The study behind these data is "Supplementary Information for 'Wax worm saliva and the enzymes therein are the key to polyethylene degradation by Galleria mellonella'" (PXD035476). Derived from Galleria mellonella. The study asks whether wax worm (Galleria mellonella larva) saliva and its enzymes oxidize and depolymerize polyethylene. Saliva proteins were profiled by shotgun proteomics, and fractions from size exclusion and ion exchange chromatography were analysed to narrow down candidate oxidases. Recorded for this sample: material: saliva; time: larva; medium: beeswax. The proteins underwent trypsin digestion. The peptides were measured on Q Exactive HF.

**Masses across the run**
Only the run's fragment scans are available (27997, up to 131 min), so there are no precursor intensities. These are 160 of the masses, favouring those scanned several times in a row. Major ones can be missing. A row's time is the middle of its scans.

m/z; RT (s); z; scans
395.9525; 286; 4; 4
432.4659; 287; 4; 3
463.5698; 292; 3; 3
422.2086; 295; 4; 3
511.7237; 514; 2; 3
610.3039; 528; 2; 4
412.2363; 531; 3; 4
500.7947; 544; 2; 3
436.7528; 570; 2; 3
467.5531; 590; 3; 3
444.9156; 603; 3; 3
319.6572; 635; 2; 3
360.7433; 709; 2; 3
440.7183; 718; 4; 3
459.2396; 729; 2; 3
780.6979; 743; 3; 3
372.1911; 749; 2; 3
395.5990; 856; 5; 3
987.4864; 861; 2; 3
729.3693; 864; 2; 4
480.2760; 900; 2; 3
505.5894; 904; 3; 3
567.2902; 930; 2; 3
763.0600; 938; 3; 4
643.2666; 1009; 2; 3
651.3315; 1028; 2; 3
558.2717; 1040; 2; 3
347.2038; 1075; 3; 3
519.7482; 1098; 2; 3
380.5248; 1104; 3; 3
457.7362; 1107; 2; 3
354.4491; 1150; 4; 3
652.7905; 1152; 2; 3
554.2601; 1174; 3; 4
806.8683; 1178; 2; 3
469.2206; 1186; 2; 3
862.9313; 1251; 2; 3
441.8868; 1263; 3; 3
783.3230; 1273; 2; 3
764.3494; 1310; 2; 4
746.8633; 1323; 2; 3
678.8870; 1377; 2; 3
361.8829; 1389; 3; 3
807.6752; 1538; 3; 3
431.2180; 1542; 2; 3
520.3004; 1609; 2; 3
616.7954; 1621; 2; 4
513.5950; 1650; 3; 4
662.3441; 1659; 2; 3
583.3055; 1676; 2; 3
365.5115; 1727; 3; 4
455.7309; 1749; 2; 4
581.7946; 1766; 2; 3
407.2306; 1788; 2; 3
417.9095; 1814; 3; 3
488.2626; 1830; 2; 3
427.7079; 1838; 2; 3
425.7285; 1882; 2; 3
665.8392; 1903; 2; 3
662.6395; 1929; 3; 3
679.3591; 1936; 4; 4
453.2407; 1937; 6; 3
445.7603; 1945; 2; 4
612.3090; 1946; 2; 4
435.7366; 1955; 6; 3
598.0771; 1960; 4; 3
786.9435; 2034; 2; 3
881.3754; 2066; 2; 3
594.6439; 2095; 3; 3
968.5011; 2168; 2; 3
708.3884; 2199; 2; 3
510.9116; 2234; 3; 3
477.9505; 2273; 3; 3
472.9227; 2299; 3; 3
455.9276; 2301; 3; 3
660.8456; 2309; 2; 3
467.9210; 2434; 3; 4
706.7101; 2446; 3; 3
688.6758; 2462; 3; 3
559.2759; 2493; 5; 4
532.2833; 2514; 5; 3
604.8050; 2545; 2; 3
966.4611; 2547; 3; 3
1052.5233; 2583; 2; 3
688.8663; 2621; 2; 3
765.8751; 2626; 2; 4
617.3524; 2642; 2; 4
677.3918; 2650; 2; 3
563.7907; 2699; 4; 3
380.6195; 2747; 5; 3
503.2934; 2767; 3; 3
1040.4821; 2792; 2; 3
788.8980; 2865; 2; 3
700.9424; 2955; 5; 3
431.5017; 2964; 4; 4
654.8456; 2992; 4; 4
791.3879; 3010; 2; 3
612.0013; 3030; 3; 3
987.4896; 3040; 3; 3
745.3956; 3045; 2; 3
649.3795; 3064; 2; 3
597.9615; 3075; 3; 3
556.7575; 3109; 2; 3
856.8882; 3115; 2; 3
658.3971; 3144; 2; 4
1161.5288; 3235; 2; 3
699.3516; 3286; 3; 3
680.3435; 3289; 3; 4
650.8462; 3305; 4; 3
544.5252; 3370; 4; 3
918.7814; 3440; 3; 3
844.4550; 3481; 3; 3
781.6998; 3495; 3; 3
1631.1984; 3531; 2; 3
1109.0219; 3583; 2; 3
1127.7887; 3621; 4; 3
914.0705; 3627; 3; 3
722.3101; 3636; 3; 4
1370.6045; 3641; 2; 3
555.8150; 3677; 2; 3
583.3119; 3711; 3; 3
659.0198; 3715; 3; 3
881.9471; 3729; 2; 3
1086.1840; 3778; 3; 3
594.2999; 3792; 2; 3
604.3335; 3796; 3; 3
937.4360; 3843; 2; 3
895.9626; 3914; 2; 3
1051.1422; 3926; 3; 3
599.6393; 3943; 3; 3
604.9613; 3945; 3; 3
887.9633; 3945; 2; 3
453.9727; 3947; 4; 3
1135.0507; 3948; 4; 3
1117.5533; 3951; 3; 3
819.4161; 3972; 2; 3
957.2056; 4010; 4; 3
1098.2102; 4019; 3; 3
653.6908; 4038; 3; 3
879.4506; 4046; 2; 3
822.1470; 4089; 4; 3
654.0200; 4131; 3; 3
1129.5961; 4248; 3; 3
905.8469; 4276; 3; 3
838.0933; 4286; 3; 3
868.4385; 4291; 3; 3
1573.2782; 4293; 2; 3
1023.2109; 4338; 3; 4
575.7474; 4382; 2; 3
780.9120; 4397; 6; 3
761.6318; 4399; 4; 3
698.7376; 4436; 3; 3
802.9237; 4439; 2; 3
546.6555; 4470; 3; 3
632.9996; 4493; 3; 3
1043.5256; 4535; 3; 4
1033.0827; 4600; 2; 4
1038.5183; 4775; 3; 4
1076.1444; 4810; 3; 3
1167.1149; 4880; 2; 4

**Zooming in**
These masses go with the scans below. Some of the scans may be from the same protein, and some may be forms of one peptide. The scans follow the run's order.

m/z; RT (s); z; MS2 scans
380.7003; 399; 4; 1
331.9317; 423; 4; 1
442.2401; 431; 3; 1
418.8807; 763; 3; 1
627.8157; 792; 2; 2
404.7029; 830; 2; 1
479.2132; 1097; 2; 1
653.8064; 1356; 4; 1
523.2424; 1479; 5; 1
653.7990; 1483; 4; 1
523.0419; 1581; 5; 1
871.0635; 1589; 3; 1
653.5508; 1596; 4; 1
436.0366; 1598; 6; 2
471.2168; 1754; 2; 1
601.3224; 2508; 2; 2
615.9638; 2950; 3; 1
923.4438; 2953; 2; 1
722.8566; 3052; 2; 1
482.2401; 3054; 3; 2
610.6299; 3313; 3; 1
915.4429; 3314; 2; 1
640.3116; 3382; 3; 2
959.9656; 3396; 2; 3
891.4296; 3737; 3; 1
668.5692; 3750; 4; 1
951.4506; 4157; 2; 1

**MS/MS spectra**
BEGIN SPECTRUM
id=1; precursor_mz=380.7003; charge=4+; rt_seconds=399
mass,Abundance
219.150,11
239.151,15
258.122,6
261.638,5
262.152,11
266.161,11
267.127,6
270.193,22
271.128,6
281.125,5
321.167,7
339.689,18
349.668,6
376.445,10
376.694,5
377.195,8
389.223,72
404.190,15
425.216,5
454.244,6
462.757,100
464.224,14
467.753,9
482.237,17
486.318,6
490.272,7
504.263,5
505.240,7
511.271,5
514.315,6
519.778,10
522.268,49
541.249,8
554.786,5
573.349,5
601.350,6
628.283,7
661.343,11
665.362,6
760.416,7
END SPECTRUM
Ranking:
  HKESNFVRPYSR, probability 99%
Interpreted peaks: 262.15 (y2); 425.22 (y3); 522.27 (y4); 261.64 (y4++); 339.69 (y5++); 389.22 (y6++); 462.76 (y7++); 519.78 (y8++); 266.16 (b2); 482.24 (b4); 504.26 (y4-H2O); 505.24 (y4-NH3); 661.34 (y5-NH3); 760.42 (y6-NH3); 454.24 (y7-NH3++); 511.27 (y8-NH3++); 554.79 (y9-NH3++); 377.20 (b3-H2O); 464.22 (b4-H2O); 376.45 (precursor-NH3++++); 376.69 (precursor-NH3++++ iso1)
Probably co-isolated: RIPFSHNDR/3 at m/z 381.20, with 270.19 (b2); 404.19 (y3); 514.32 (b4); 541.25 (y4); 601.35 (b5); 628.28 (y5)

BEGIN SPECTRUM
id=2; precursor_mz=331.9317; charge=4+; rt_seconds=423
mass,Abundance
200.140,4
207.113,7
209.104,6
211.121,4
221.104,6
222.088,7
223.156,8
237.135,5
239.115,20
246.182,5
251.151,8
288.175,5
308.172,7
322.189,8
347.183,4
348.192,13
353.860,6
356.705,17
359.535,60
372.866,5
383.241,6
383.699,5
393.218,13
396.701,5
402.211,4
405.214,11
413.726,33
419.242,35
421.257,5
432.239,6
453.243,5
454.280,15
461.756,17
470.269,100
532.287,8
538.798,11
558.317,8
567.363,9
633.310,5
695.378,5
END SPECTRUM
Ranking:
  FTHLNHRPFR, probability 99%
Interpreted peaks: 322.19 (y2); 419.24 (y3); 288.18 (y4++); 356.71 (y5++); 413.73 (y6++); 470.27 (y7++); 538.80 (y8++); 359.54 (y8+++); 393.22 (y9+++); 402.21 (y3-NH3); 558.32 (y4-NH3); 695.38 (y5-NH3); 348.19 (y5-NH3++); 405.21 (y6-NH3++); 461.76 (y7-NH3++); 211.12 (TH-CO internal); 221.10 (TH-H2O internal); 223.16 (HL-CO internal); 239.12 (TH internal); 251.15 (HL internal)

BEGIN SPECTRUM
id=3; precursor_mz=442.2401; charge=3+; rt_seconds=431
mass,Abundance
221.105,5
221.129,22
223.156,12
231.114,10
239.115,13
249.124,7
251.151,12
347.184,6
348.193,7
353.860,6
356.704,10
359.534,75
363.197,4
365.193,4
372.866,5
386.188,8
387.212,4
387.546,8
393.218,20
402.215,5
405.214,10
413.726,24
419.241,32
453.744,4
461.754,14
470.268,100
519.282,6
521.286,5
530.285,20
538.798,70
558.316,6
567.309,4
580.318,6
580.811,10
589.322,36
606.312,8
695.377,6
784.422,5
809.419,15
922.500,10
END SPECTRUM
Same neutral mass as scan 2, in a different charge state and at about the same time. Recurring here: that scan's y3, y5++, y6++, y7++, y8++, y8+++ and y9+++.
Ranking:
  FTHLNHRPFR, probability 99%
Interpreted peaks: 419.24 (y3); 356.70 (y5++); 413.73 (y6++); 470.27 (y7++); 538.80 (y8++); 359.53 (y8+++); 589.32 (y9++); 393.22 (y9+++); 249.12 (b2); 386.19 (b3); 453.74 (b7++); 402.22 (y3-NH3); 558.32 (y4-NH3); 695.38 (y5-NH3); 348.19 (y5-NH3++); 809.42 (y6-NH3); 405.21 (y6-NH3++); 922.50 (y7-NH3); 461.75 (y7-NH3++); 530.29 (y8-NH3++); 580.32 (y9-H2O++); 580.81 (y9-NH3++); 231.11 (b2-H2O); 221.13 (a2); 221.11 (TH-H2O internal); 223.16 (HL-CO internal); 239.12 (TH internal); 251.15 (HL internal); 365.19 (HLN internal)

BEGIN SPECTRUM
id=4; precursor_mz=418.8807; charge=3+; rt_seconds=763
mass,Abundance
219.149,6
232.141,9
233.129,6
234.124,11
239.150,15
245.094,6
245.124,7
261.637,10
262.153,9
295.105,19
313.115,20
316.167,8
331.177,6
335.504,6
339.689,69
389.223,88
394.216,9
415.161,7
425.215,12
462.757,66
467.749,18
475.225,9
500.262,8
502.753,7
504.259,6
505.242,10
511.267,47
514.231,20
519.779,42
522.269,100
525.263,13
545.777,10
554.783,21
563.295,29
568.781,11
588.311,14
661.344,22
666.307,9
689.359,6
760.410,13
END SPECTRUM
Against scan 1, the neutral mass is about 265.15 Da lighter. Recurring here: that scan's y2, y3, y4, y4++, y5++, y6++, y7++ and y8++.
Ranking:
  ESNFVRPYSR, probability 99%
Interpreted peaks: 262.15 (y2); 425.22 (y3); 522.27 (y4); 261.64 (y4++); 339.69 (y5++); 389.22 (y6++); 462.76 (y7++); 519.78 (y8++); 563.30 (y9++); 245.12 (y2-NH3); 504.26 (y4-H2O); 505.24 (y4-NH3); 661.34 (y5-NH3); 331.18 (y5-NH3++); 760.41 (y6-NH3); 511.27 (y8-NH3++); 554.78 (y9-NH3++); 313.12 (b3-H2O)

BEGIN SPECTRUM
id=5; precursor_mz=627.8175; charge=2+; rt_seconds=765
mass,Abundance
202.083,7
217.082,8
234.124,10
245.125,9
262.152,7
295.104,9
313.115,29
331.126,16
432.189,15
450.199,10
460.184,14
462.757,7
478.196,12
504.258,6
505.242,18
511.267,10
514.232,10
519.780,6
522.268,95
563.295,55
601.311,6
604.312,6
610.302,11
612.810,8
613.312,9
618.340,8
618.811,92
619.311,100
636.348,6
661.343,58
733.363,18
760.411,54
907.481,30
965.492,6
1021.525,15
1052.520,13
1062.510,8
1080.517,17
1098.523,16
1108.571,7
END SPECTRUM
The same neutral mass as scan 4, at another charge and at about the same time. Shared peaks include that scan's y2, y4, y7++, y8++ and y9++.
Ranking:
  ESNFVRPYSR, probability 99%
Interpreted peaks: 262.15 (y2); 522.27 (y4); 462.76 (y7++); 519.78 (y8++); 563.30 (y9++); 217.08 (b2); 331.13 (b3); 478.20 (b4); 733.36 (b6); 1080.52 (b9); 245.13 (y2-NH3); 504.26 (y4-H2O); 505.24 (y4-NH3); 661.34 (y5-NH3); 760.41 (y6-NH3); 907.48 (y7-NH3); 1021.53 (y8-NH3); 511.27 (y8-NH3++); 313.12 (b3-H2O); 460.18 (b4-H2O); 1062.51 (b9-H2O); 450.20 (a4); 1052.52 (a9); 618.81 (precursor-H2O++); 202.08 (SN internal); 619.31 (precursor-H2O++ iso1)

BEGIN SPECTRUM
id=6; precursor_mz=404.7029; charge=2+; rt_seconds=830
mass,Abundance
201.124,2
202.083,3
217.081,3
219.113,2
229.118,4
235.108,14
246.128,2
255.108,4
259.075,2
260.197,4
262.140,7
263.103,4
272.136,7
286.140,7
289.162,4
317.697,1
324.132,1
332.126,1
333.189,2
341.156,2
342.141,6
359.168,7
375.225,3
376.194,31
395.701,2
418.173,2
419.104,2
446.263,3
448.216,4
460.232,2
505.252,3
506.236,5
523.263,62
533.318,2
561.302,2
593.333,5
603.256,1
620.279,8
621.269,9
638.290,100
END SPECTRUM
Ranking:
  GLDFSNR, probability 99%
Interpreted peaks: 289.16 (y2); 376.19 (y3); 523.26 (y4); 638.29 (y5); 286.14 (b3); 272.14 (y2-NH3); 359.17 (y3-NH3); 505.25 (y4-H2O); 506.24 (y4-NH3); 620.28 (y5-H2O); 621.27 (y5-NH3); 395.70 (precursor-H2O++); 201.12 (LD-CO internal); 202.08 (SN internal); 229.12 (LD internal); 235.11 (FS internal); 263.10 (DF internal)

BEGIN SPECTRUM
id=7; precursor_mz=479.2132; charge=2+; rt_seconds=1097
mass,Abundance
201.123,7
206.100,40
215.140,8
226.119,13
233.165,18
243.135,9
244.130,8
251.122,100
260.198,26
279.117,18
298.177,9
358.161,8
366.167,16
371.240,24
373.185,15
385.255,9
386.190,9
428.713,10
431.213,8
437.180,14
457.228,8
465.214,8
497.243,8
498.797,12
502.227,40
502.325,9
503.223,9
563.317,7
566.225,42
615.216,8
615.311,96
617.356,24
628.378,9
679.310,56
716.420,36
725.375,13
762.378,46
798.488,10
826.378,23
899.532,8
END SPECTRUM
Ranking:
  MFIEM(+15.99)DR, probability 99%
Interpreted peaks: 437.18 (y3); 566.23 (y4); 679.31 (y5); 826.38 (y6); 279.12 (b2); 373.19 (y3-CH4SO); 502.23 (y4-CH4SO); 615.31 (y5-CH4SO); 762.38 (y6-CH4SO); 251.12 (a2)

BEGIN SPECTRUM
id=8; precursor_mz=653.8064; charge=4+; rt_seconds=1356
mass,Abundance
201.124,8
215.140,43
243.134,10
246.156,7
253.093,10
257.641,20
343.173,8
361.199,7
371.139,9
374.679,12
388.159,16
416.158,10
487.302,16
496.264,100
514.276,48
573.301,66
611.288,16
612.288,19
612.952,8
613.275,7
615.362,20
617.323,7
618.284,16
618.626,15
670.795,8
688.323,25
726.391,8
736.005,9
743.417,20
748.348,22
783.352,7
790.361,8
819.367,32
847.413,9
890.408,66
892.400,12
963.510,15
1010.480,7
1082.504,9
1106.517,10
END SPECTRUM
Ranking:
  ELYGSVHNNGHSFSAYVHDPSHR picked at isotope +2, probability 85%
  something else, probability 15%
Interpreted peaks: 496.26 (y4); 611.29 (y5); 748.35 (y6); 374.68 (y6++); 847.41 (y7); 1010.48 (y8); 243.13 (b2); 790.36 (y14-NH3++); 215.14 (a2); 612.29 (y5 iso1)

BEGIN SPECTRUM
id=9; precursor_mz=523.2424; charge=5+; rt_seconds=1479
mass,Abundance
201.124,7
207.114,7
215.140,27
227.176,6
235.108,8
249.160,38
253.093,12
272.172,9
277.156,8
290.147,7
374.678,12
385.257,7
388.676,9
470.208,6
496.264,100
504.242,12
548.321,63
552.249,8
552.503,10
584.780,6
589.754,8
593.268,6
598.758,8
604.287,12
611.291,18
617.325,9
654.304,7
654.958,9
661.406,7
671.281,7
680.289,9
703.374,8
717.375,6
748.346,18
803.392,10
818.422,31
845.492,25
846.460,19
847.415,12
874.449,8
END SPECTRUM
Ranking:
  ELYGSVHNN(+0.98)GHSFSAYVHDPSHR picked at isotope +1, probability 75%
  ELYGSVHN(+0.98)NGHSFSAYVHDPSHR picked at isotope +1, probability 15%
Interpreted peaks, assuming the first: 496.26 (y4); 611.29 (y5); 748.35 (y6); 374.68 (y6++); 847.42 (y7); 584.78 (y10++); 654.96 (y17+++); 215.14 (a2)

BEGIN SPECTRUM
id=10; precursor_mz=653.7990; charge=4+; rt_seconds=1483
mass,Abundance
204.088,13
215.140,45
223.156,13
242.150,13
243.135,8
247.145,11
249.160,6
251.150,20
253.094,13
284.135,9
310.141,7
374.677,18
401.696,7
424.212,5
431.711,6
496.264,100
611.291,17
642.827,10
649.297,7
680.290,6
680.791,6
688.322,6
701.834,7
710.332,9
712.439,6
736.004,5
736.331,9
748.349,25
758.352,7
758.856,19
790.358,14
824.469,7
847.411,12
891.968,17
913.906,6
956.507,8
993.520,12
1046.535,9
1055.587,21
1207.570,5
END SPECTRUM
Ranking:
  ELYGSVHN(+0.98)N(+0.98)GHSFSAYVHDPSHR, probability 45%
  ELYGSVHNN(+0.98)GHSFSAYVHDPSHR picked at isotope +1, probability 30%
  ELYGSVHN(+0.98)NGHSFSAYVHDPSHR picked at isotope +1, probability 5%
  something else, probability 20%
Interpreted peaks, assuming the first: 496.26 (y4); 611.29 (y5); 748.35 (y6); 374.68 (y6++); 847.41 (y7); 424.21 (y7++); 701.83 (y12++); 913.91 (y16++); 688.32 (y18+++); 736.33 (y20+++); 243.14 (b2); 790.36 (y14-NH3++); 215.14 (a2); 649.30 (precursor-H2O++++); 253.09 (HN(+0.98) internal)

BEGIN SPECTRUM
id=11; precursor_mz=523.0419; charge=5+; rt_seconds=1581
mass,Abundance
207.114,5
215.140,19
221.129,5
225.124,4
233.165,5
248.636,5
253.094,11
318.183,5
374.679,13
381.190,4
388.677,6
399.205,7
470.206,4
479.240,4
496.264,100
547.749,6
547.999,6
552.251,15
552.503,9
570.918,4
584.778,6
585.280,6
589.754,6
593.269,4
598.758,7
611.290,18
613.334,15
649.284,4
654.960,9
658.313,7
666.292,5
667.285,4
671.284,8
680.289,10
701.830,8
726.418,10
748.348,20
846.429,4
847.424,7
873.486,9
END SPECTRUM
Ranking:
  ELYGSVHNN(+0.98)GHSFSAYVHDPSHR, probability 70%
  ELYGSVHN(+0.98)NGHSFSAYVHDPSHR, probability 15%
  something else, probability 15%
Interpreted peaks, assuming the first: 496.26 (y4); 248.64 (y4++); 611.29 (y5); 748.35 (y6); 374.68 (y6++); 847.42 (y7); 584.78 (y10++); 658.31 (y11++); 701.83 (y12++); 654.96 (y17+++); 479.24 (y4-NH3); 225.12 (b2-H2O); 215.14 (a2); 253.09 (HD internal); 381.19 (GSVH internal); 585.28 (y10++ iso1)

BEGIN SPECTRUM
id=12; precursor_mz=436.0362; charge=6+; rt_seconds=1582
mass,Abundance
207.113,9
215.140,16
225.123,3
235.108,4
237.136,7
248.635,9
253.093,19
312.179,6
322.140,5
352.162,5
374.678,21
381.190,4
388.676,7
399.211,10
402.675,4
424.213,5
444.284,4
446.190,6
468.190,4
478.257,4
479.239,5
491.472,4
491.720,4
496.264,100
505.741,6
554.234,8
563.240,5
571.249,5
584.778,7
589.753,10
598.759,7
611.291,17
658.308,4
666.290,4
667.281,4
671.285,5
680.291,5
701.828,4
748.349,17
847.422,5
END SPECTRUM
Ranking:
  ELYGSVHNN(+0.98)GHSFSAYVHDPSHR, probability 75%
  ELYGSVHN(+0.98)NGHSFSAYVHDPSHR, probability 15%
Interpreted peaks, assuming the first: 312.18 (y2); 399.21 (y3); 496.26 (y4); 248.64 (y4++); 611.29 (y5); 748.35 (y6); 374.68 (y6++); 847.42 (y7); 424.21 (y7++); 505.74 (y8++); 584.78 (y10++); 658.31 (y11++); 701.83 (y12++); 478.26 (y4-H2O); 479.24 (y4-NH3); 225.12 (b2-H2O); 215.14 (a2); 207.11 (SF-CO internal); 235.11 (SF internal); 237.14 (VH internal); 253.09 (HD internal); 322.14 (SFS internal); 352.16 (VHD internal); 381.19 (GSVH internal)

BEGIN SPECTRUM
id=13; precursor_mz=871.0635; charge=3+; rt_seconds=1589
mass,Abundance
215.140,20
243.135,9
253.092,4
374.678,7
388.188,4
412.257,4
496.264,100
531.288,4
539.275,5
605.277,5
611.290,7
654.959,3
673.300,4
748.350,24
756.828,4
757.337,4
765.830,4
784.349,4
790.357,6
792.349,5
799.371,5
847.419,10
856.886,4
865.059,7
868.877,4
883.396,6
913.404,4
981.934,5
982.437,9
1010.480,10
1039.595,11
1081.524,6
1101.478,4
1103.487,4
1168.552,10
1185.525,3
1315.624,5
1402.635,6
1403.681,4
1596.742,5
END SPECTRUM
Ranking:
  ELYGSVHNN(+0.98)GHSFSAYVHDPSHR, probability 65%
  ELYGSVHN(+0.98)NGHSFSAYVHDPSHR, probability 30%
Interpreted peaks, assuming the first: 496.26 (y4); 611.29 (y5); 748.35 (y6); 374.68 (y6++); 847.42 (y7); 1010.48 (y8); 1081.52 (y9); 1168.55 (y10); 1315.62 (y11); 1402.64 (y12); 1596.74 (y14); 913.40 (y16++); 981.93 (y17++); 1103.49 (y20++); 243.14 (b2); 605.28 (b11++); 765.83 (b14++); 790.36 (y14-NH3++); 388.19 (b3-H2O); 883.40 (b8-NH3); 756.83 (b14-H2O++); 792.35 (b15-H2O++); 215.14 (a2); 865.06 (precursor-H2O+++); 253.09 (HD internal); 757.34 (b14-H2O++ iso1); 982.44 (y17++ iso1)

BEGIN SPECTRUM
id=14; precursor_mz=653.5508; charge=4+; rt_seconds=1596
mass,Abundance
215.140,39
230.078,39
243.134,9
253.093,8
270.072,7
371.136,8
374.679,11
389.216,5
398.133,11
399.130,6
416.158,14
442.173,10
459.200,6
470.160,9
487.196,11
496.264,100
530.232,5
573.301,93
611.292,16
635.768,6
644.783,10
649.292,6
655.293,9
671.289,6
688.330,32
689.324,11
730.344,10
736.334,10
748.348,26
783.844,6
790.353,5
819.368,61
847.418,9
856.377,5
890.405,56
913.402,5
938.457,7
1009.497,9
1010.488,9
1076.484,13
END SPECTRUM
Ranking:
  ELYGSVHNN(+0.98)GHSFSAYVHDPSHR, probability 75%
  ELYGSVHN(+0.98)NGHSFSAYVHDPSHR, probability 5%
  something else, probability 20%
Interpreted peaks, assuming the first: 496.26 (y4); 611.29 (y5); 748.35 (y6); 374.68 (y6++); 847.42 (y7); 1010.49 (y8); 856.38 (y15++); 913.40 (y16++); 790.35 (y21+++); 243.13 (b2); 730.34 (y6-H2O); 215.14 (a2); 649.29 (precursor-NH3++++); 459.20 (HSFS internal)

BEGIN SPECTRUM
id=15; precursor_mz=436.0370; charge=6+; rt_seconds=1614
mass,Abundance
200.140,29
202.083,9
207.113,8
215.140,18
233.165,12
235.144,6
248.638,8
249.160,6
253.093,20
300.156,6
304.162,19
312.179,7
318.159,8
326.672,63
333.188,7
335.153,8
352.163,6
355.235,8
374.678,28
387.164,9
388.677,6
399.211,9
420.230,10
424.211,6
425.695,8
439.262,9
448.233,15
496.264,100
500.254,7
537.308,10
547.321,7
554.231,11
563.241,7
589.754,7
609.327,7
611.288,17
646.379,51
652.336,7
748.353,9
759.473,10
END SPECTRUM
Ranking:
  ELYGSVHNN(+0.98)GHSFSAYVHDPSHR, probability 70%
  ELYGSVHN(+0.98)NGHSFSAYVHDPSHR, probability 15%
  ELYGSVHNNGHSFSAYVHDPSHR picked at isotope +1, probability 5%
Interpreted peaks, assuming the first: 312.18 (y2); 399.21 (y3); 496.26 (y4); 248.64 (y4++); 611.29 (y5); 748.35 (y6); 374.68 (y6++); 424.21 (y7++); 215.14 (a2); 352.16 (VHD internal)

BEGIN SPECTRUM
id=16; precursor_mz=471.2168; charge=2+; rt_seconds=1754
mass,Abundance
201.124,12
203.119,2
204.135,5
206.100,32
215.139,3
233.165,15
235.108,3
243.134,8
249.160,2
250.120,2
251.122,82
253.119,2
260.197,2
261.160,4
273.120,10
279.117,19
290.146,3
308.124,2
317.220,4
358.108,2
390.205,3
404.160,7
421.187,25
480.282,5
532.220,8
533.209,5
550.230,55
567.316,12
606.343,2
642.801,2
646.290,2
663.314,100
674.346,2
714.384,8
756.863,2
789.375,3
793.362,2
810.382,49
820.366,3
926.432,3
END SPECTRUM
Relative to scan 7, this peptide measures about 15.99 Da lighter. Shared peaks include scan 7's b2. Moved by the same mass: scan 7's y3 to 421.19, y4 to 550.23, y5 to 663.31, y6 to 810.38.
Ranking:
  MFIEMDR, probability 99%
Interpreted peaks: 290.15 (y2); 421.19 (y3); 550.23 (y4); 663.31 (y5); 810.38 (y6); 279.12 (b2); 273.12 (y2-NH3); 404.16 (y3-NH3); 532.22 (y4-H2O); 533.21 (y4-NH3); 646.29 (y5-NH3); 793.36 (y6-NH3); 251.12 (a2); 215.14 (IE-CO internal); 233.17 (FI-CO internal); 243.13 (IE internal); 261.16 (FI internal); 390.21 (FIE internal)

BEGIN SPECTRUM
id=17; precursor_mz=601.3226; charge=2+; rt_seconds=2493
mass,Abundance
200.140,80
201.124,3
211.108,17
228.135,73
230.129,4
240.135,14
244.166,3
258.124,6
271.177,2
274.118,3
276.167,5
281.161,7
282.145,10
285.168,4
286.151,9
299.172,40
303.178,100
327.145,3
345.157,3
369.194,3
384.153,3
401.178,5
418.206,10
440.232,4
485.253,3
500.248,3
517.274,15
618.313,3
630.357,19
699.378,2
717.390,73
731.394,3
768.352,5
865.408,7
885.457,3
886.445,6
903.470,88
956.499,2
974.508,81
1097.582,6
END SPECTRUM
Ranking:
  NLAWSLVDQR, probability 99%
Interpreted peaks: 303.18 (y2); 418.21 (y3); 517.27 (y4); 630.36 (y5); 717.39 (y6); 903.47 (y7); 974.51 (y8); 228.14 (b2); 299.17 (b3); 485.25 (b4); 285.17 (y2-H2O); 286.15 (y2-NH3); 401.18 (y3-NH3); 500.25 (y4-NH3); 699.38 (y6-H2O); 885.46 (y7-H2O); 886.45 (y7-NH3); 956.50 (y8-H2O); 211.11 (b2-NH3); 281.16 (b3-H2O); 282.15 (b3-NH3); 200.14 (a2); 271.18 (a3); 201.12 (SL internal); 230.13 (AW-CO internal); 258.12 (AW internal); 274.12 (WS internal); 327.15 (AWS-H2O internal); 345.16 (AWS internal)

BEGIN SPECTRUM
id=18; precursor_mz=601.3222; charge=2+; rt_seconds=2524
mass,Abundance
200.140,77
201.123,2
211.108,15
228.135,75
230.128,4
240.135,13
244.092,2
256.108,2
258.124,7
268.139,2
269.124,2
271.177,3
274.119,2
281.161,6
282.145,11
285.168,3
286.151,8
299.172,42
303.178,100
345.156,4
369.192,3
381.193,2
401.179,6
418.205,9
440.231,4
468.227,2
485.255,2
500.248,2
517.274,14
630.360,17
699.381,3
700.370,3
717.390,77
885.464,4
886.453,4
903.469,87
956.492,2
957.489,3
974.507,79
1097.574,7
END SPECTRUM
Same precursor as scan 17. Recurring here: scan 17's b4, y2, y3, y4, y5, y6, y7 and y8.
Ranking:
  NLAWSLVDQR, probability 99%
Interpreted peaks: 303.18 (y2); 418.21 (y3); 517.27 (y4); 630.36 (y5); 717.39 (y6); 903.47 (y7); 974.51 (y8); 228.14 (b2); 299.17 (b3); 485.26 (b4); 285.17 (y2-H2O); 286.15 (y2-NH3); 401.18 (y3-NH3); 500.25 (y4-NH3); 699.38 (y6-H2O); 700.37 (y6-NH3); 885.46 (y7-H2O); 886.45 (y7-NH3); 956.49 (y8-H2O); 957.49 (y8-NH3); 211.11 (b2-NH3); 281.16 (b3-H2O); 282.15 (b3-NH3); 468.23 (b4-NH3); 200.14 (a2); 271.18 (a3); 201.12 (SL internal); 230.13 (AW-CO internal); 244.09 (DQ internal); 256.11 (WS-H2O internal); 258.12 (AW internal); 274.12 (WS internal); 345.16 (AWS internal)

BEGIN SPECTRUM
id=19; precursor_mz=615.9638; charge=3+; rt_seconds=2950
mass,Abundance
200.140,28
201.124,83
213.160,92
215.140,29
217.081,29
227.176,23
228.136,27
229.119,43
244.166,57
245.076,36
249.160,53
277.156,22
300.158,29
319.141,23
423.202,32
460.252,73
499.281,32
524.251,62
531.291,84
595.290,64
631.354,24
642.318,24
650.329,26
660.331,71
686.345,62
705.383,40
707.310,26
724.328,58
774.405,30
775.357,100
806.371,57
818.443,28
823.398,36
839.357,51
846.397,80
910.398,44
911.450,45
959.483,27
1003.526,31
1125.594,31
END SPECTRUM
Ranking:
  YLENFGVIADEATTM(+15.99)R, probability 99%
Interpreted peaks: 423.20 (y3); 524.25 (y4); 595.29 (y5); 839.36 (y7); 910.40 (y8); 277.16 (b2); 724.33 (b6); 823.40 (b7); 460.25 (y4-CH4SO); 531.29 (y5-CH4SO); 660.33 (y6-CH4SO); 775.36 (y7-CH4SO); 846.40 (y8-CH4SO); 959.48 (y9-CH4SO); 707.31 (b6-NH3); 806.37 (b7-NH3); 249.16 (a2); 300.16 (IAD internal); 319.14 (NFG internal)

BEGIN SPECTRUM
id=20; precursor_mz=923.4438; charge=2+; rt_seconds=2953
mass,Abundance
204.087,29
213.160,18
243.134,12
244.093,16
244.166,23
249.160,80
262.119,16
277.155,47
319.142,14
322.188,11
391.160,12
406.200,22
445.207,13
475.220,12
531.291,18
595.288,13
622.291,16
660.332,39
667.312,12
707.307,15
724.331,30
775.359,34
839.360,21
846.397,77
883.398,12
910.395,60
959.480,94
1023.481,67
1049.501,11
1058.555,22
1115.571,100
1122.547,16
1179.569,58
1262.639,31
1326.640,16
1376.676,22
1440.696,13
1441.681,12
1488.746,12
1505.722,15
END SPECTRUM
Same neutral mass as scan 19, in a different charge state and at about the same time. Shared peaks include scan 19's b2, b6, y5, y7 and y8.
Ranking:
  YLENFGVIADEATTM(+15.99)R, probability 99%
Interpreted peaks: 595.29 (y5); 839.36 (y7); 910.40 (y8); 1023.48 (y9); 1179.57 (y11); 1326.64 (y12); 1440.70 (y13); 277.16 (b2); 406.20 (b3); 667.31 (b5); 724.33 (b6); 1122.55 (b10); 531.29 (y5-CH4SO); 660.33 (y6-CH4SO); 775.36 (y7-CH4SO); 846.40 (y8-CH4SO); 959.48 (y9-CH4SO); 1058.56 (y10-CH4SO); 1115.57 (y11-CH4SO); 1262.64 (y12-CH4SO); 1376.68 (y13-CH4SO); 1505.72 (y14-CH4SO); 707.31 (b6-NH3); 249.16 (a2); 213.16 (VI internal); 243.13 (LE internal); 244.09 (EN internal); 262.12 (NF internal); 319.14 (NFG internal); 391.16 (ENF internal)

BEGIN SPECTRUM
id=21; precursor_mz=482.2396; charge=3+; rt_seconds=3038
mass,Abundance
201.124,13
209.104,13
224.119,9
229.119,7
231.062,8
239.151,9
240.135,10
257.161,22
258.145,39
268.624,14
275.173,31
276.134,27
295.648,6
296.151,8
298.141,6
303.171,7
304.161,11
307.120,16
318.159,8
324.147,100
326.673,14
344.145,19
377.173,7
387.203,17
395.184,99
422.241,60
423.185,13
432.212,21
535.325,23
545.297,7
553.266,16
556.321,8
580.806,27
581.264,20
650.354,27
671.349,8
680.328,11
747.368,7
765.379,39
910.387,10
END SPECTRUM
Ranking:
  WHAWVDDLFQK, probability 99%
Interpreted peaks: 275.17 (y2); 422.24 (y3); 535.33 (y4); 650.35 (y5); 765.38 (y6); 324.15 (b2); 395.18 (b3); 581.26 (b4); 680.33 (b5); 910.39 (b7); 257.16 (y2-H2O); 258.15 (y2-NH3); 747.37 (y6-H2O); 377.17 (b3-H2O); 296.15 (a2); 553.27 (a4); 201.12 (DL-CO internal); 209.10 (HA internal); 229.12 (DL internal); 231.06 (DD internal); 276.13 (FQ internal); 344.15 (DDL internal)

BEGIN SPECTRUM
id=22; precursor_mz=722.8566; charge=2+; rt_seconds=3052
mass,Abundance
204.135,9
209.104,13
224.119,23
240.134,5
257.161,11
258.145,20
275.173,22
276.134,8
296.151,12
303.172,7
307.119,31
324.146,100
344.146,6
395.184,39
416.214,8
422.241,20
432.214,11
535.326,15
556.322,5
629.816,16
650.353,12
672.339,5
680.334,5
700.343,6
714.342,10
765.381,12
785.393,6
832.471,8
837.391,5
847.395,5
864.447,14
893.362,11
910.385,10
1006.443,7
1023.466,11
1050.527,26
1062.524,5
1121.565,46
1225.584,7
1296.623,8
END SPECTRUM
The same neutral mass as scan 21, in a different charge state and at about the same time. Recurring here: scan 21's b3, b5, b7, y2, y3, y4, y5 and y6.
Ranking:
  WHAWVDDLFQK, probability 99%
Interpreted peaks: 275.17 (y2); 422.24 (y3); 535.33 (y4); 650.35 (y5); 765.38 (y6); 864.45 (y7); 1050.53 (y8); 1121.57 (y9); 629.82 (y10++); 324.15 (b2); 395.18 (b3); 680.33 (b5); 910.39 (b7); 1023.47 (b8); 257.16 (y2-H2O); 258.15 (y2-NH3); 296.15 (a2); 714.34 (precursor-NH3++); 209.10 (HA internal); 276.13 (FQ internal); 344.15 (DDL internal)

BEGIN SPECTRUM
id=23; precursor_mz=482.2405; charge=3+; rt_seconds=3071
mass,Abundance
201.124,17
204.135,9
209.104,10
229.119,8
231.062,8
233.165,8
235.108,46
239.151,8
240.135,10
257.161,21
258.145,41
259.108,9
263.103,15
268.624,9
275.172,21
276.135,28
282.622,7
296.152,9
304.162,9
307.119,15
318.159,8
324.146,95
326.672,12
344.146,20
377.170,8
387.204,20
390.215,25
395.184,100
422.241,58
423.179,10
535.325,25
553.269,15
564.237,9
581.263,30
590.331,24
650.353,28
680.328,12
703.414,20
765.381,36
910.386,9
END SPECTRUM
Same neutral mass as scan 22, in a different charge state and at about the same time. Shared peaks include that scan's b3, b5, b7, y2, y3, y4, y5 and y6.
Ranking:
  WHAWVDDLFQK, probability 99%
Interpreted peaks: 275.17 (y2); 422.24 (y3); 535.33 (y4); 650.35 (y5); 765.38 (y6); 324.15 (b2); 395.18 (b3); 581.26 (b4); 680.33 (b5); 910.39 (b7); 257.16 (y2-H2O); 258.15 (y2-NH3); 377.17 (b3-H2O); 296.15 (a2); 553.27 (a4); 201.12 (DL-CO internal); 209.10 (HA internal); 229.12 (DL internal); 231.06 (DD internal); 276.14 (FQ internal); 344.15 (DDL internal)

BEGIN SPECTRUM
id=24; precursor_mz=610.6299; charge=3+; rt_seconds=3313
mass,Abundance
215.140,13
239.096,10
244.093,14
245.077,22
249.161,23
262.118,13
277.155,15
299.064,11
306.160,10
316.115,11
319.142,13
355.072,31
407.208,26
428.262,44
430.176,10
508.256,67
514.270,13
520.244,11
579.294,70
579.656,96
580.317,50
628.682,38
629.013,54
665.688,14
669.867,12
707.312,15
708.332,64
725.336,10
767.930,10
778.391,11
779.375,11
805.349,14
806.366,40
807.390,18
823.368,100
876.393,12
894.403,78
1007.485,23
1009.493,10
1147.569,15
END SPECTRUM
Compared with scan 19, this peptide measures about 16.00 Da lighter. Shared peaks include scan 19's b2. Shifted by that mass: that scan's y3 to 407.21, y4 to 508.26, y5 to 579.29, y7 to 823.37, y8 to 894.40.
Ranking:
  YLENFGVIADEATTMR, probability 99%
Interpreted peaks: 306.16 (y2); 407.21 (y3); 508.26 (y4); 579.29 (y5); 708.33 (y6); 823.37 (y7); 894.40 (y8); 1007.49 (y9); 277.16 (b2); 520.24 (b4); 805.35 (y7-H2O); 876.39 (y8-H2O); 707.31 (b6-NH3); 249.16 (a2); 244.09 (EN internal); 245.08 (DE internal); 262.12 (NF internal); 316.12 (ADE internal); 319.14 (NFG internal)

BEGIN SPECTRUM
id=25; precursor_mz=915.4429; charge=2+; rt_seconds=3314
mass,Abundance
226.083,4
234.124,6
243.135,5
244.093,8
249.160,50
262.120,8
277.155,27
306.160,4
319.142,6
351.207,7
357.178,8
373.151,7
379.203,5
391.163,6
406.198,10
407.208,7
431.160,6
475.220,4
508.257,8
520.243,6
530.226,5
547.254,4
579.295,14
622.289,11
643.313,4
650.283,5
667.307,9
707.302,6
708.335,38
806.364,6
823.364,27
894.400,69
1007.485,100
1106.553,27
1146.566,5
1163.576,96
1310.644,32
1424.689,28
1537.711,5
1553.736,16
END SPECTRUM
The same neutral mass as scan 24, at another charge and at about the same time. The peaks in common include that scan's y2, y3, y4, y5, y6, y7, y8 and y9.
Ranking:
  YLENFGVIADEATTMR, probability 99%
Interpreted peaks: 306.16 (y2); 407.21 (y3); 508.26 (y4); 579.30 (y5); 708.34 (y6); 823.36 (y7); 894.40 (y8); 1007.49 (y9); 1106.55 (y10); 1163.58 (y11); 1310.64 (y12); 1424.69 (y13); 1553.74 (y14); 277.16 (b2); 406.20 (b3); 520.24 (b4); 667.31 (b5); 650.28 (b5-NH3); 707.30 (b6-NH3); 249.16 (a2); 226.08 (EN-H2O internal); 234.12 (NF-CO internal); 243.14 (LE internal); 244.09 (EN internal); 262.12 (NF internal); 319.14 (NFG internal); 357.18 (LEN internal); 373.15 (ENF-H2O internal); 391.16 (ENF internal)

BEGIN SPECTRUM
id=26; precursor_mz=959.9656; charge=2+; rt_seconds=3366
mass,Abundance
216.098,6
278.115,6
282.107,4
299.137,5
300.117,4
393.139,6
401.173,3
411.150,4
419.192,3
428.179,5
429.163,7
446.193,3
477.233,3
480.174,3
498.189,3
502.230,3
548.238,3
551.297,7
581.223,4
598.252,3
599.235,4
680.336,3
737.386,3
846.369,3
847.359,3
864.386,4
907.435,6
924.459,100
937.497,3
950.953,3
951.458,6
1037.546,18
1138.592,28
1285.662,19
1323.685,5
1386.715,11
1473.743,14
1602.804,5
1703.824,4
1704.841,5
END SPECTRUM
Ranking:
  QSTESTFTIPFEQTFR, probability 99%
Interpreted peaks: 551.30 (y4); 680.34 (y5); 924.46 (y7); 1037.55 (y8); 1138.59 (y9); 1285.66 (y10); 1386.72 (y11); 1473.74 (y12); 737.39 (y12++); 1602.80 (y13); 1703.82 (y14); 216.10 (b2); 446.19 (b4); 907.44 (y7-NH3); 299.14 (b3-H2O); 300.12 (b3-NH3); 428.18 (b4-H2O); 429.16 (b4-NH3); 864.39 (b8-H2O); 950.95 (precursor-H2O++); 951.46 (precursor-NH3++); 502.23 (PFEQ internal); 1704.84 (y14 iso1)

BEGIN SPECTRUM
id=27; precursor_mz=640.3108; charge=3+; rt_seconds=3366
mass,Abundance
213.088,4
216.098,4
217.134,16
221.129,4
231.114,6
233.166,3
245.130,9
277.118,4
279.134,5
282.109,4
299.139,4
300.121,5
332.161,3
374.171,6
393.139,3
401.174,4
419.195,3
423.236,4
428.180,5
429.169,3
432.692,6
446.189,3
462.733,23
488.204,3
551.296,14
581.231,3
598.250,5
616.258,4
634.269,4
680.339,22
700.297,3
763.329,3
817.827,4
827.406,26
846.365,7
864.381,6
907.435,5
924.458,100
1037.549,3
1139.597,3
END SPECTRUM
Same neutral mass as scan 26, in a different charge state and at about the same time. The peaks in common include that scan's b2, b4, y4, y5, y7 and y8.
Ranking:
  QSTESTFTIPFEQTFR, probability 99%
Interpreted peaks: 423.24 (y3); 551.30 (y4); 680.34 (y5); 827.41 (y6); 924.46 (y7); 462.73 (y7++); 1037.55 (y8); 216.10 (b2); 446.19 (b4); 634.27 (b6); 332.16 (y5-NH3++); 907.44 (y7-NH3); 299.14 (b3-H2O); 300.12 (b3-NH3); 428.18 (b4-H2O); 616.26 (b6-H2O); 763.33 (b7-H2O); 864.38 (b8-H2O); 217.13 (PF-CO internal); 245.13 (PF internal); 277.12 (FE internal); 374.17 (PFE internal)

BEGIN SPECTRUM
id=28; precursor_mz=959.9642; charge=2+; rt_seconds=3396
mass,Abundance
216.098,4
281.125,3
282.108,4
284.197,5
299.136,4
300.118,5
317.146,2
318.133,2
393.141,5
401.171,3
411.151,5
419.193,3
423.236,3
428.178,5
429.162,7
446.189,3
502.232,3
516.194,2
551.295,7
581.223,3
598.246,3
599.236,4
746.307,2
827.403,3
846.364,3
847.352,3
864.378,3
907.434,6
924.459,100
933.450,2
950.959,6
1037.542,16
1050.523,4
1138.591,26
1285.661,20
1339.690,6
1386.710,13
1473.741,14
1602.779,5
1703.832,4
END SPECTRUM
The same precursor as scan 26. Recurring here: scan 26's y7, y8, y9, y10, y11, y12, y13 and y14.
Ranking:
  QSTESTFTIPFEQTFR, probability 99%
Interpreted peaks: 423.24 (y3); 551.30 (y4); 827.40 (y6); 924.46 (y7); 1037.54 (y8); 1138.59 (y9); 1285.66 (y10); 1386.71 (y11); 1473.74 (y12); 1602.78 (y13); 1703.83 (y14); 216.10 (b2); 317.15 (b3); 446.19 (b4); 907.43 (y7-NH3); 299.14 (b3-H2O); 300.12 (b3-NH3); 428.18 (b4-H2O); 429.16 (b4-NH3); 516.19 (b5-NH3); 864.38 (b8-H2O); 950.96 (precursor-H2O++); 318.13 (STE internal); 502.23 (PFEQ internal)

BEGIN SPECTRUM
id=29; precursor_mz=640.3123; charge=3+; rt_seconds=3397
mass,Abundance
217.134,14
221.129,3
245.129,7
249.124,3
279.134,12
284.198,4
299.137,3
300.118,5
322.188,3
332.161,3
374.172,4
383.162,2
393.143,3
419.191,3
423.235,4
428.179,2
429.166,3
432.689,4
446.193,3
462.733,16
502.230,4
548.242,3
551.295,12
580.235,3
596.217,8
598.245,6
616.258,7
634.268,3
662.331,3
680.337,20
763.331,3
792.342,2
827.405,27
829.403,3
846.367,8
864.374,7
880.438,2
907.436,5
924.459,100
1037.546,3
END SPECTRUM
Same neutral mass as scan 28, in a different charge state and at about the same time. The peaks in common include scan 28's b4, y3, y4, y6, y7 and y8.
Ranking:
  QSTESTFTIPFEQTFR, probability 99%
Interpreted peaks: 322.19 (y2); 423.24 (y3); 551.30 (y4); 680.34 (y5); 827.41 (y6); 924.46 (y7); 462.73 (y7++); 1037.55 (y8); 446.19 (b4); 634.27 (b6); 662.33 (y5-H2O); 332.16 (y5-NH3++); 907.44 (y7-NH3); 299.14 (b3-H2O); 300.12 (b3-NH3); 428.18 (b4-H2O); 429.17 (b4-NH3); 616.26 (b6-H2O); 763.33 (b7-H2O); 864.37 (b8-H2O); 217.13 (PF-CO internal); 221.13 (TF-CO internal); 245.13 (PF internal); 249.12 (TF internal); 374.17 (PFE internal); 502.23 (PFEQ internal)

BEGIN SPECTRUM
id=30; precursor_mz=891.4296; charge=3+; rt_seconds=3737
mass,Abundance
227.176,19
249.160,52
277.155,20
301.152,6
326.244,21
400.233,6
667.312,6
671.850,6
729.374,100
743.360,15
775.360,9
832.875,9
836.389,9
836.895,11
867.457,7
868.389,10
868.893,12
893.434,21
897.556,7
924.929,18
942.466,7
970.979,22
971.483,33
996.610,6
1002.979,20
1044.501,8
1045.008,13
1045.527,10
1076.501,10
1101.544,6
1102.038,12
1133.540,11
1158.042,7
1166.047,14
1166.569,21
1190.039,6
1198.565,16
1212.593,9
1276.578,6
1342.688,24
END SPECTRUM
Ranking:
  YLENFGVIADEATTM(+15.99)RDPFFYR picked at isotope +1, probability 90%
Interpreted peaks: 729.37 (y5); 775.36 (y12++); 832.88 (y13++); 868.39 (y14++); 924.93 (y15++); 1002.98 (y17++); 1076.50 (y18++); 1133.54 (y19++); 277.16 (b2); 667.31 (b5); 743.36 (y12-CH4SO++); 836.39 (y14-CH4SO++); 970.98 (y17-CH4SO++); 1101.54 (y19-CH4SO++); 249.16 (a2); 836.90 (y14-CH4SO++ iso1); 868.89 (y14++ iso1); 971.48 (y17-CH4SO++ iso1); 1102.04 (y19-CH4SO++ iso1)

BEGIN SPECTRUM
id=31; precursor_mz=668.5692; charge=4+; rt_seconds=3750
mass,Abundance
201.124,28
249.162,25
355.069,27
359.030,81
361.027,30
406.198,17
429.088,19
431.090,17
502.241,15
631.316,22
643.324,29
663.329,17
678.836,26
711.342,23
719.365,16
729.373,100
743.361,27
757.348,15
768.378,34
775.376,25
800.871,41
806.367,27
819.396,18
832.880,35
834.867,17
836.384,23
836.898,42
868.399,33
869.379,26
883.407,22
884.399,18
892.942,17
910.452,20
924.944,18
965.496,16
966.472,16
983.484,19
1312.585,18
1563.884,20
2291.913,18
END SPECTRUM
Ranking:
  YLENFGVIADEATTM(+15.99)RDPFFYR, probability 60%
  something else, probability 40%
Interpreted peaks: 729.37 (y5); 775.38 (y12++); 832.88 (y13++); 868.40 (y14++); 924.94 (y15++); 406.20 (b3); 983.48 (y7-NH3); 743.36 (y12-CH4SO++); 892.94 (y15-CH4SO++); 502.24 (b4-H2O); 806.37 (b7-NH3); 249.16 (a2)

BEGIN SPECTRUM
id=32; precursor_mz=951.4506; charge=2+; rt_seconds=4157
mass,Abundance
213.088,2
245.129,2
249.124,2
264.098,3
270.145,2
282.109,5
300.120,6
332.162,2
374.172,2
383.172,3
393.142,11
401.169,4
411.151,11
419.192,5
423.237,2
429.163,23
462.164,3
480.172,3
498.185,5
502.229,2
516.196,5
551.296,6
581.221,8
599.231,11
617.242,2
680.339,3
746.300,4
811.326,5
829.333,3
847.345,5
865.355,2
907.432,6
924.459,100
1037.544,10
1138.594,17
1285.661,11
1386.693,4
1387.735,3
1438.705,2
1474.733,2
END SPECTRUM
Compared with scan 27, the neutral mass is about 17.02 Da lighter. The peaks in common include scan 27's y3, y4, y5, y7 and y8. Moved by the same mass: that scan's b4 to 429.16, b6 to 617.24.
Ranking:
  (-17.03)-QSTESTFTIPFEQTFR, probability 99%
Interpreted peaks: 423.24 (y3); 551.30 (y4); 680.34 (y5); 924.46 (y7); 1037.54 (y8); 1138.59 (y9); 1285.66 (y10); 1386.69 (y11); 300.12 (b3); 429.16 (b4); 516.20 (b5); 617.24 (b6); 865.36 (b8); 907.43 (y7-NH3); 282.11 (b3-H2O); 411.15 (b4-H2O); 498.19 (b5-H2O); 599.23 (b6-H2O); 746.30 (b7-H2O); 847.35 (b8-H2O); 401.17 (a4); 245.13 (PF internal); 249.12 (TF internal); 374.17 (PFE internal); 502.23 (PFEQ internal)

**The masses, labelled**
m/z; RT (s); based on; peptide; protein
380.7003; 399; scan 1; HKESNFVRPYSR; Phenoloxidase subunit 2 (Q6UEH6)
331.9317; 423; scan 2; FTHLNHRPFR; Phenoloxidase subunit 2 (Q6UEH6)
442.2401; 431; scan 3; FTHLNHRPFR; Phenoloxidase subunit 2 (Q6UEH6)
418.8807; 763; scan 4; ESNFVRPYSR; Phenoloxidase subunit 2 (Q6UEH6)
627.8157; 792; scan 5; ESNFVRPYSR; Phenoloxidase subunit 2 (Q6UEH6)
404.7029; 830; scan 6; GLDFSNR; Phenoloxidase subunit 2 (Q6UEH6)
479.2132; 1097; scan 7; MFIEM(+15.99)DR; Phenoloxidase subunit 2 (Q6UEH6)
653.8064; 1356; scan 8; ELYGSVHNNGHSFSAYVHDPSHR picked at isotope +2; Phenoloxidase subunit 2 (Q6UEH6)
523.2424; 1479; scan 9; ELYGSVHNN(+0.98)GHSFSAYVHDPSHR picked at isotope +1 (uncertain); Phenoloxidase subunit 2 (Q6UEH6)
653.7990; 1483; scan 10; ELYGSVHN(+0.98)N(+0.98)GHSFSAYVHDPSHR (uncertain); Phenoloxidase subunit 2 (Q6UEH6)
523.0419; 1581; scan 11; ELYGSVHNN(+0.98)GHSFSAYVHDPSHR (site uncertain); Phenoloxidase subunit 2 (Q6UEH6)
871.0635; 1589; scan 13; ELYGSVHNN(+0.98)GHSFSAYVHDPSHR (site uncertain); Phenoloxidase subunit 2 (Q6UEH6)
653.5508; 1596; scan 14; ELYGSVHNN(+0.98)GHSFSAYVHDPSHR (uncertain); Phenoloxidase subunit 2 (Q6UEH6), if the peptide is right
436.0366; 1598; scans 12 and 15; ELYGSVHNN(+0.98)GHSFSAYVHDPSHR (uncertain); Phenoloxidase subunit 2 (Q6UEH6)
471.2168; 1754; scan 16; MFIEMDR; Phenoloxidase subunit 2 (Q6UEH6)
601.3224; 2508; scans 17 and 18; NLAWSLVDQR; Phenoloxidase subunit 2 (Q6UEH6)
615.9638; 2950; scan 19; YLENFGVIADEATTM(+15.99)R; Phenoloxidase subunit 2 (Q6UEH6)
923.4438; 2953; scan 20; YLENFGVIADEATTM(+15.99)R; Phenoloxidase subunit 2 (Q6UEH6)
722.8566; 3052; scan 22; WHAWVDDLFQK; Phenoloxidase subunit 2 (Q6UEH6)
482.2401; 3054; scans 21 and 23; WHAWVDDLFQK; Phenoloxidase subunit 2 (Q6UEH6)
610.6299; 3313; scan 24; YLENFGVIADEATTMR; Phenoloxidase subunit 2 (Q6UEH6)
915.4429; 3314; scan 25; YLENFGVIADEATTMR; Phenoloxidase subunit 2 (Q6UEH6)
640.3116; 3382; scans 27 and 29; QSTESTFTIPFEQTFR; Phenoloxidase subunit 2 (Q6UEH6)
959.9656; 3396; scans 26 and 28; QSTESTFTIPFEQTFR; Phenoloxidase subunit 2 (Q6UEH6)
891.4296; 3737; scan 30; YLENFGVIADEATTM(+15.99)RDPFFYR picked at isotope +1; Phenoloxidase subunit 2 (Q6UEH6)
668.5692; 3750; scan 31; YLENFGVIADEATTM(+15.99)RDPFFYR (uncertain); Phenoloxidase subunit 2 (Q6UEH6), if the peptide is right
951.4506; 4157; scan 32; (-17.03)-QSTESTFTIPFEQTFR; Phenoloxidase subunit 2 (Q6UEH6)

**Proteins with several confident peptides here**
- Scans 1, 2, 3, 4, 5, 6, 7, 8, 9, 10, 11, 12, 13, 15, 16, 17, 18, 19, 20, 21, 22, 23, 24, 25, 26, 27, 28, 29, 30 and 32: 11 peptides of Phenoloxidase subunit 2 (Q6UEH6). These scans cover residues 360-427, 466-472, 479-488, 516-525, 527-533 and 548-563 of its 692 residues. Scans 14 and 31 may belong here too.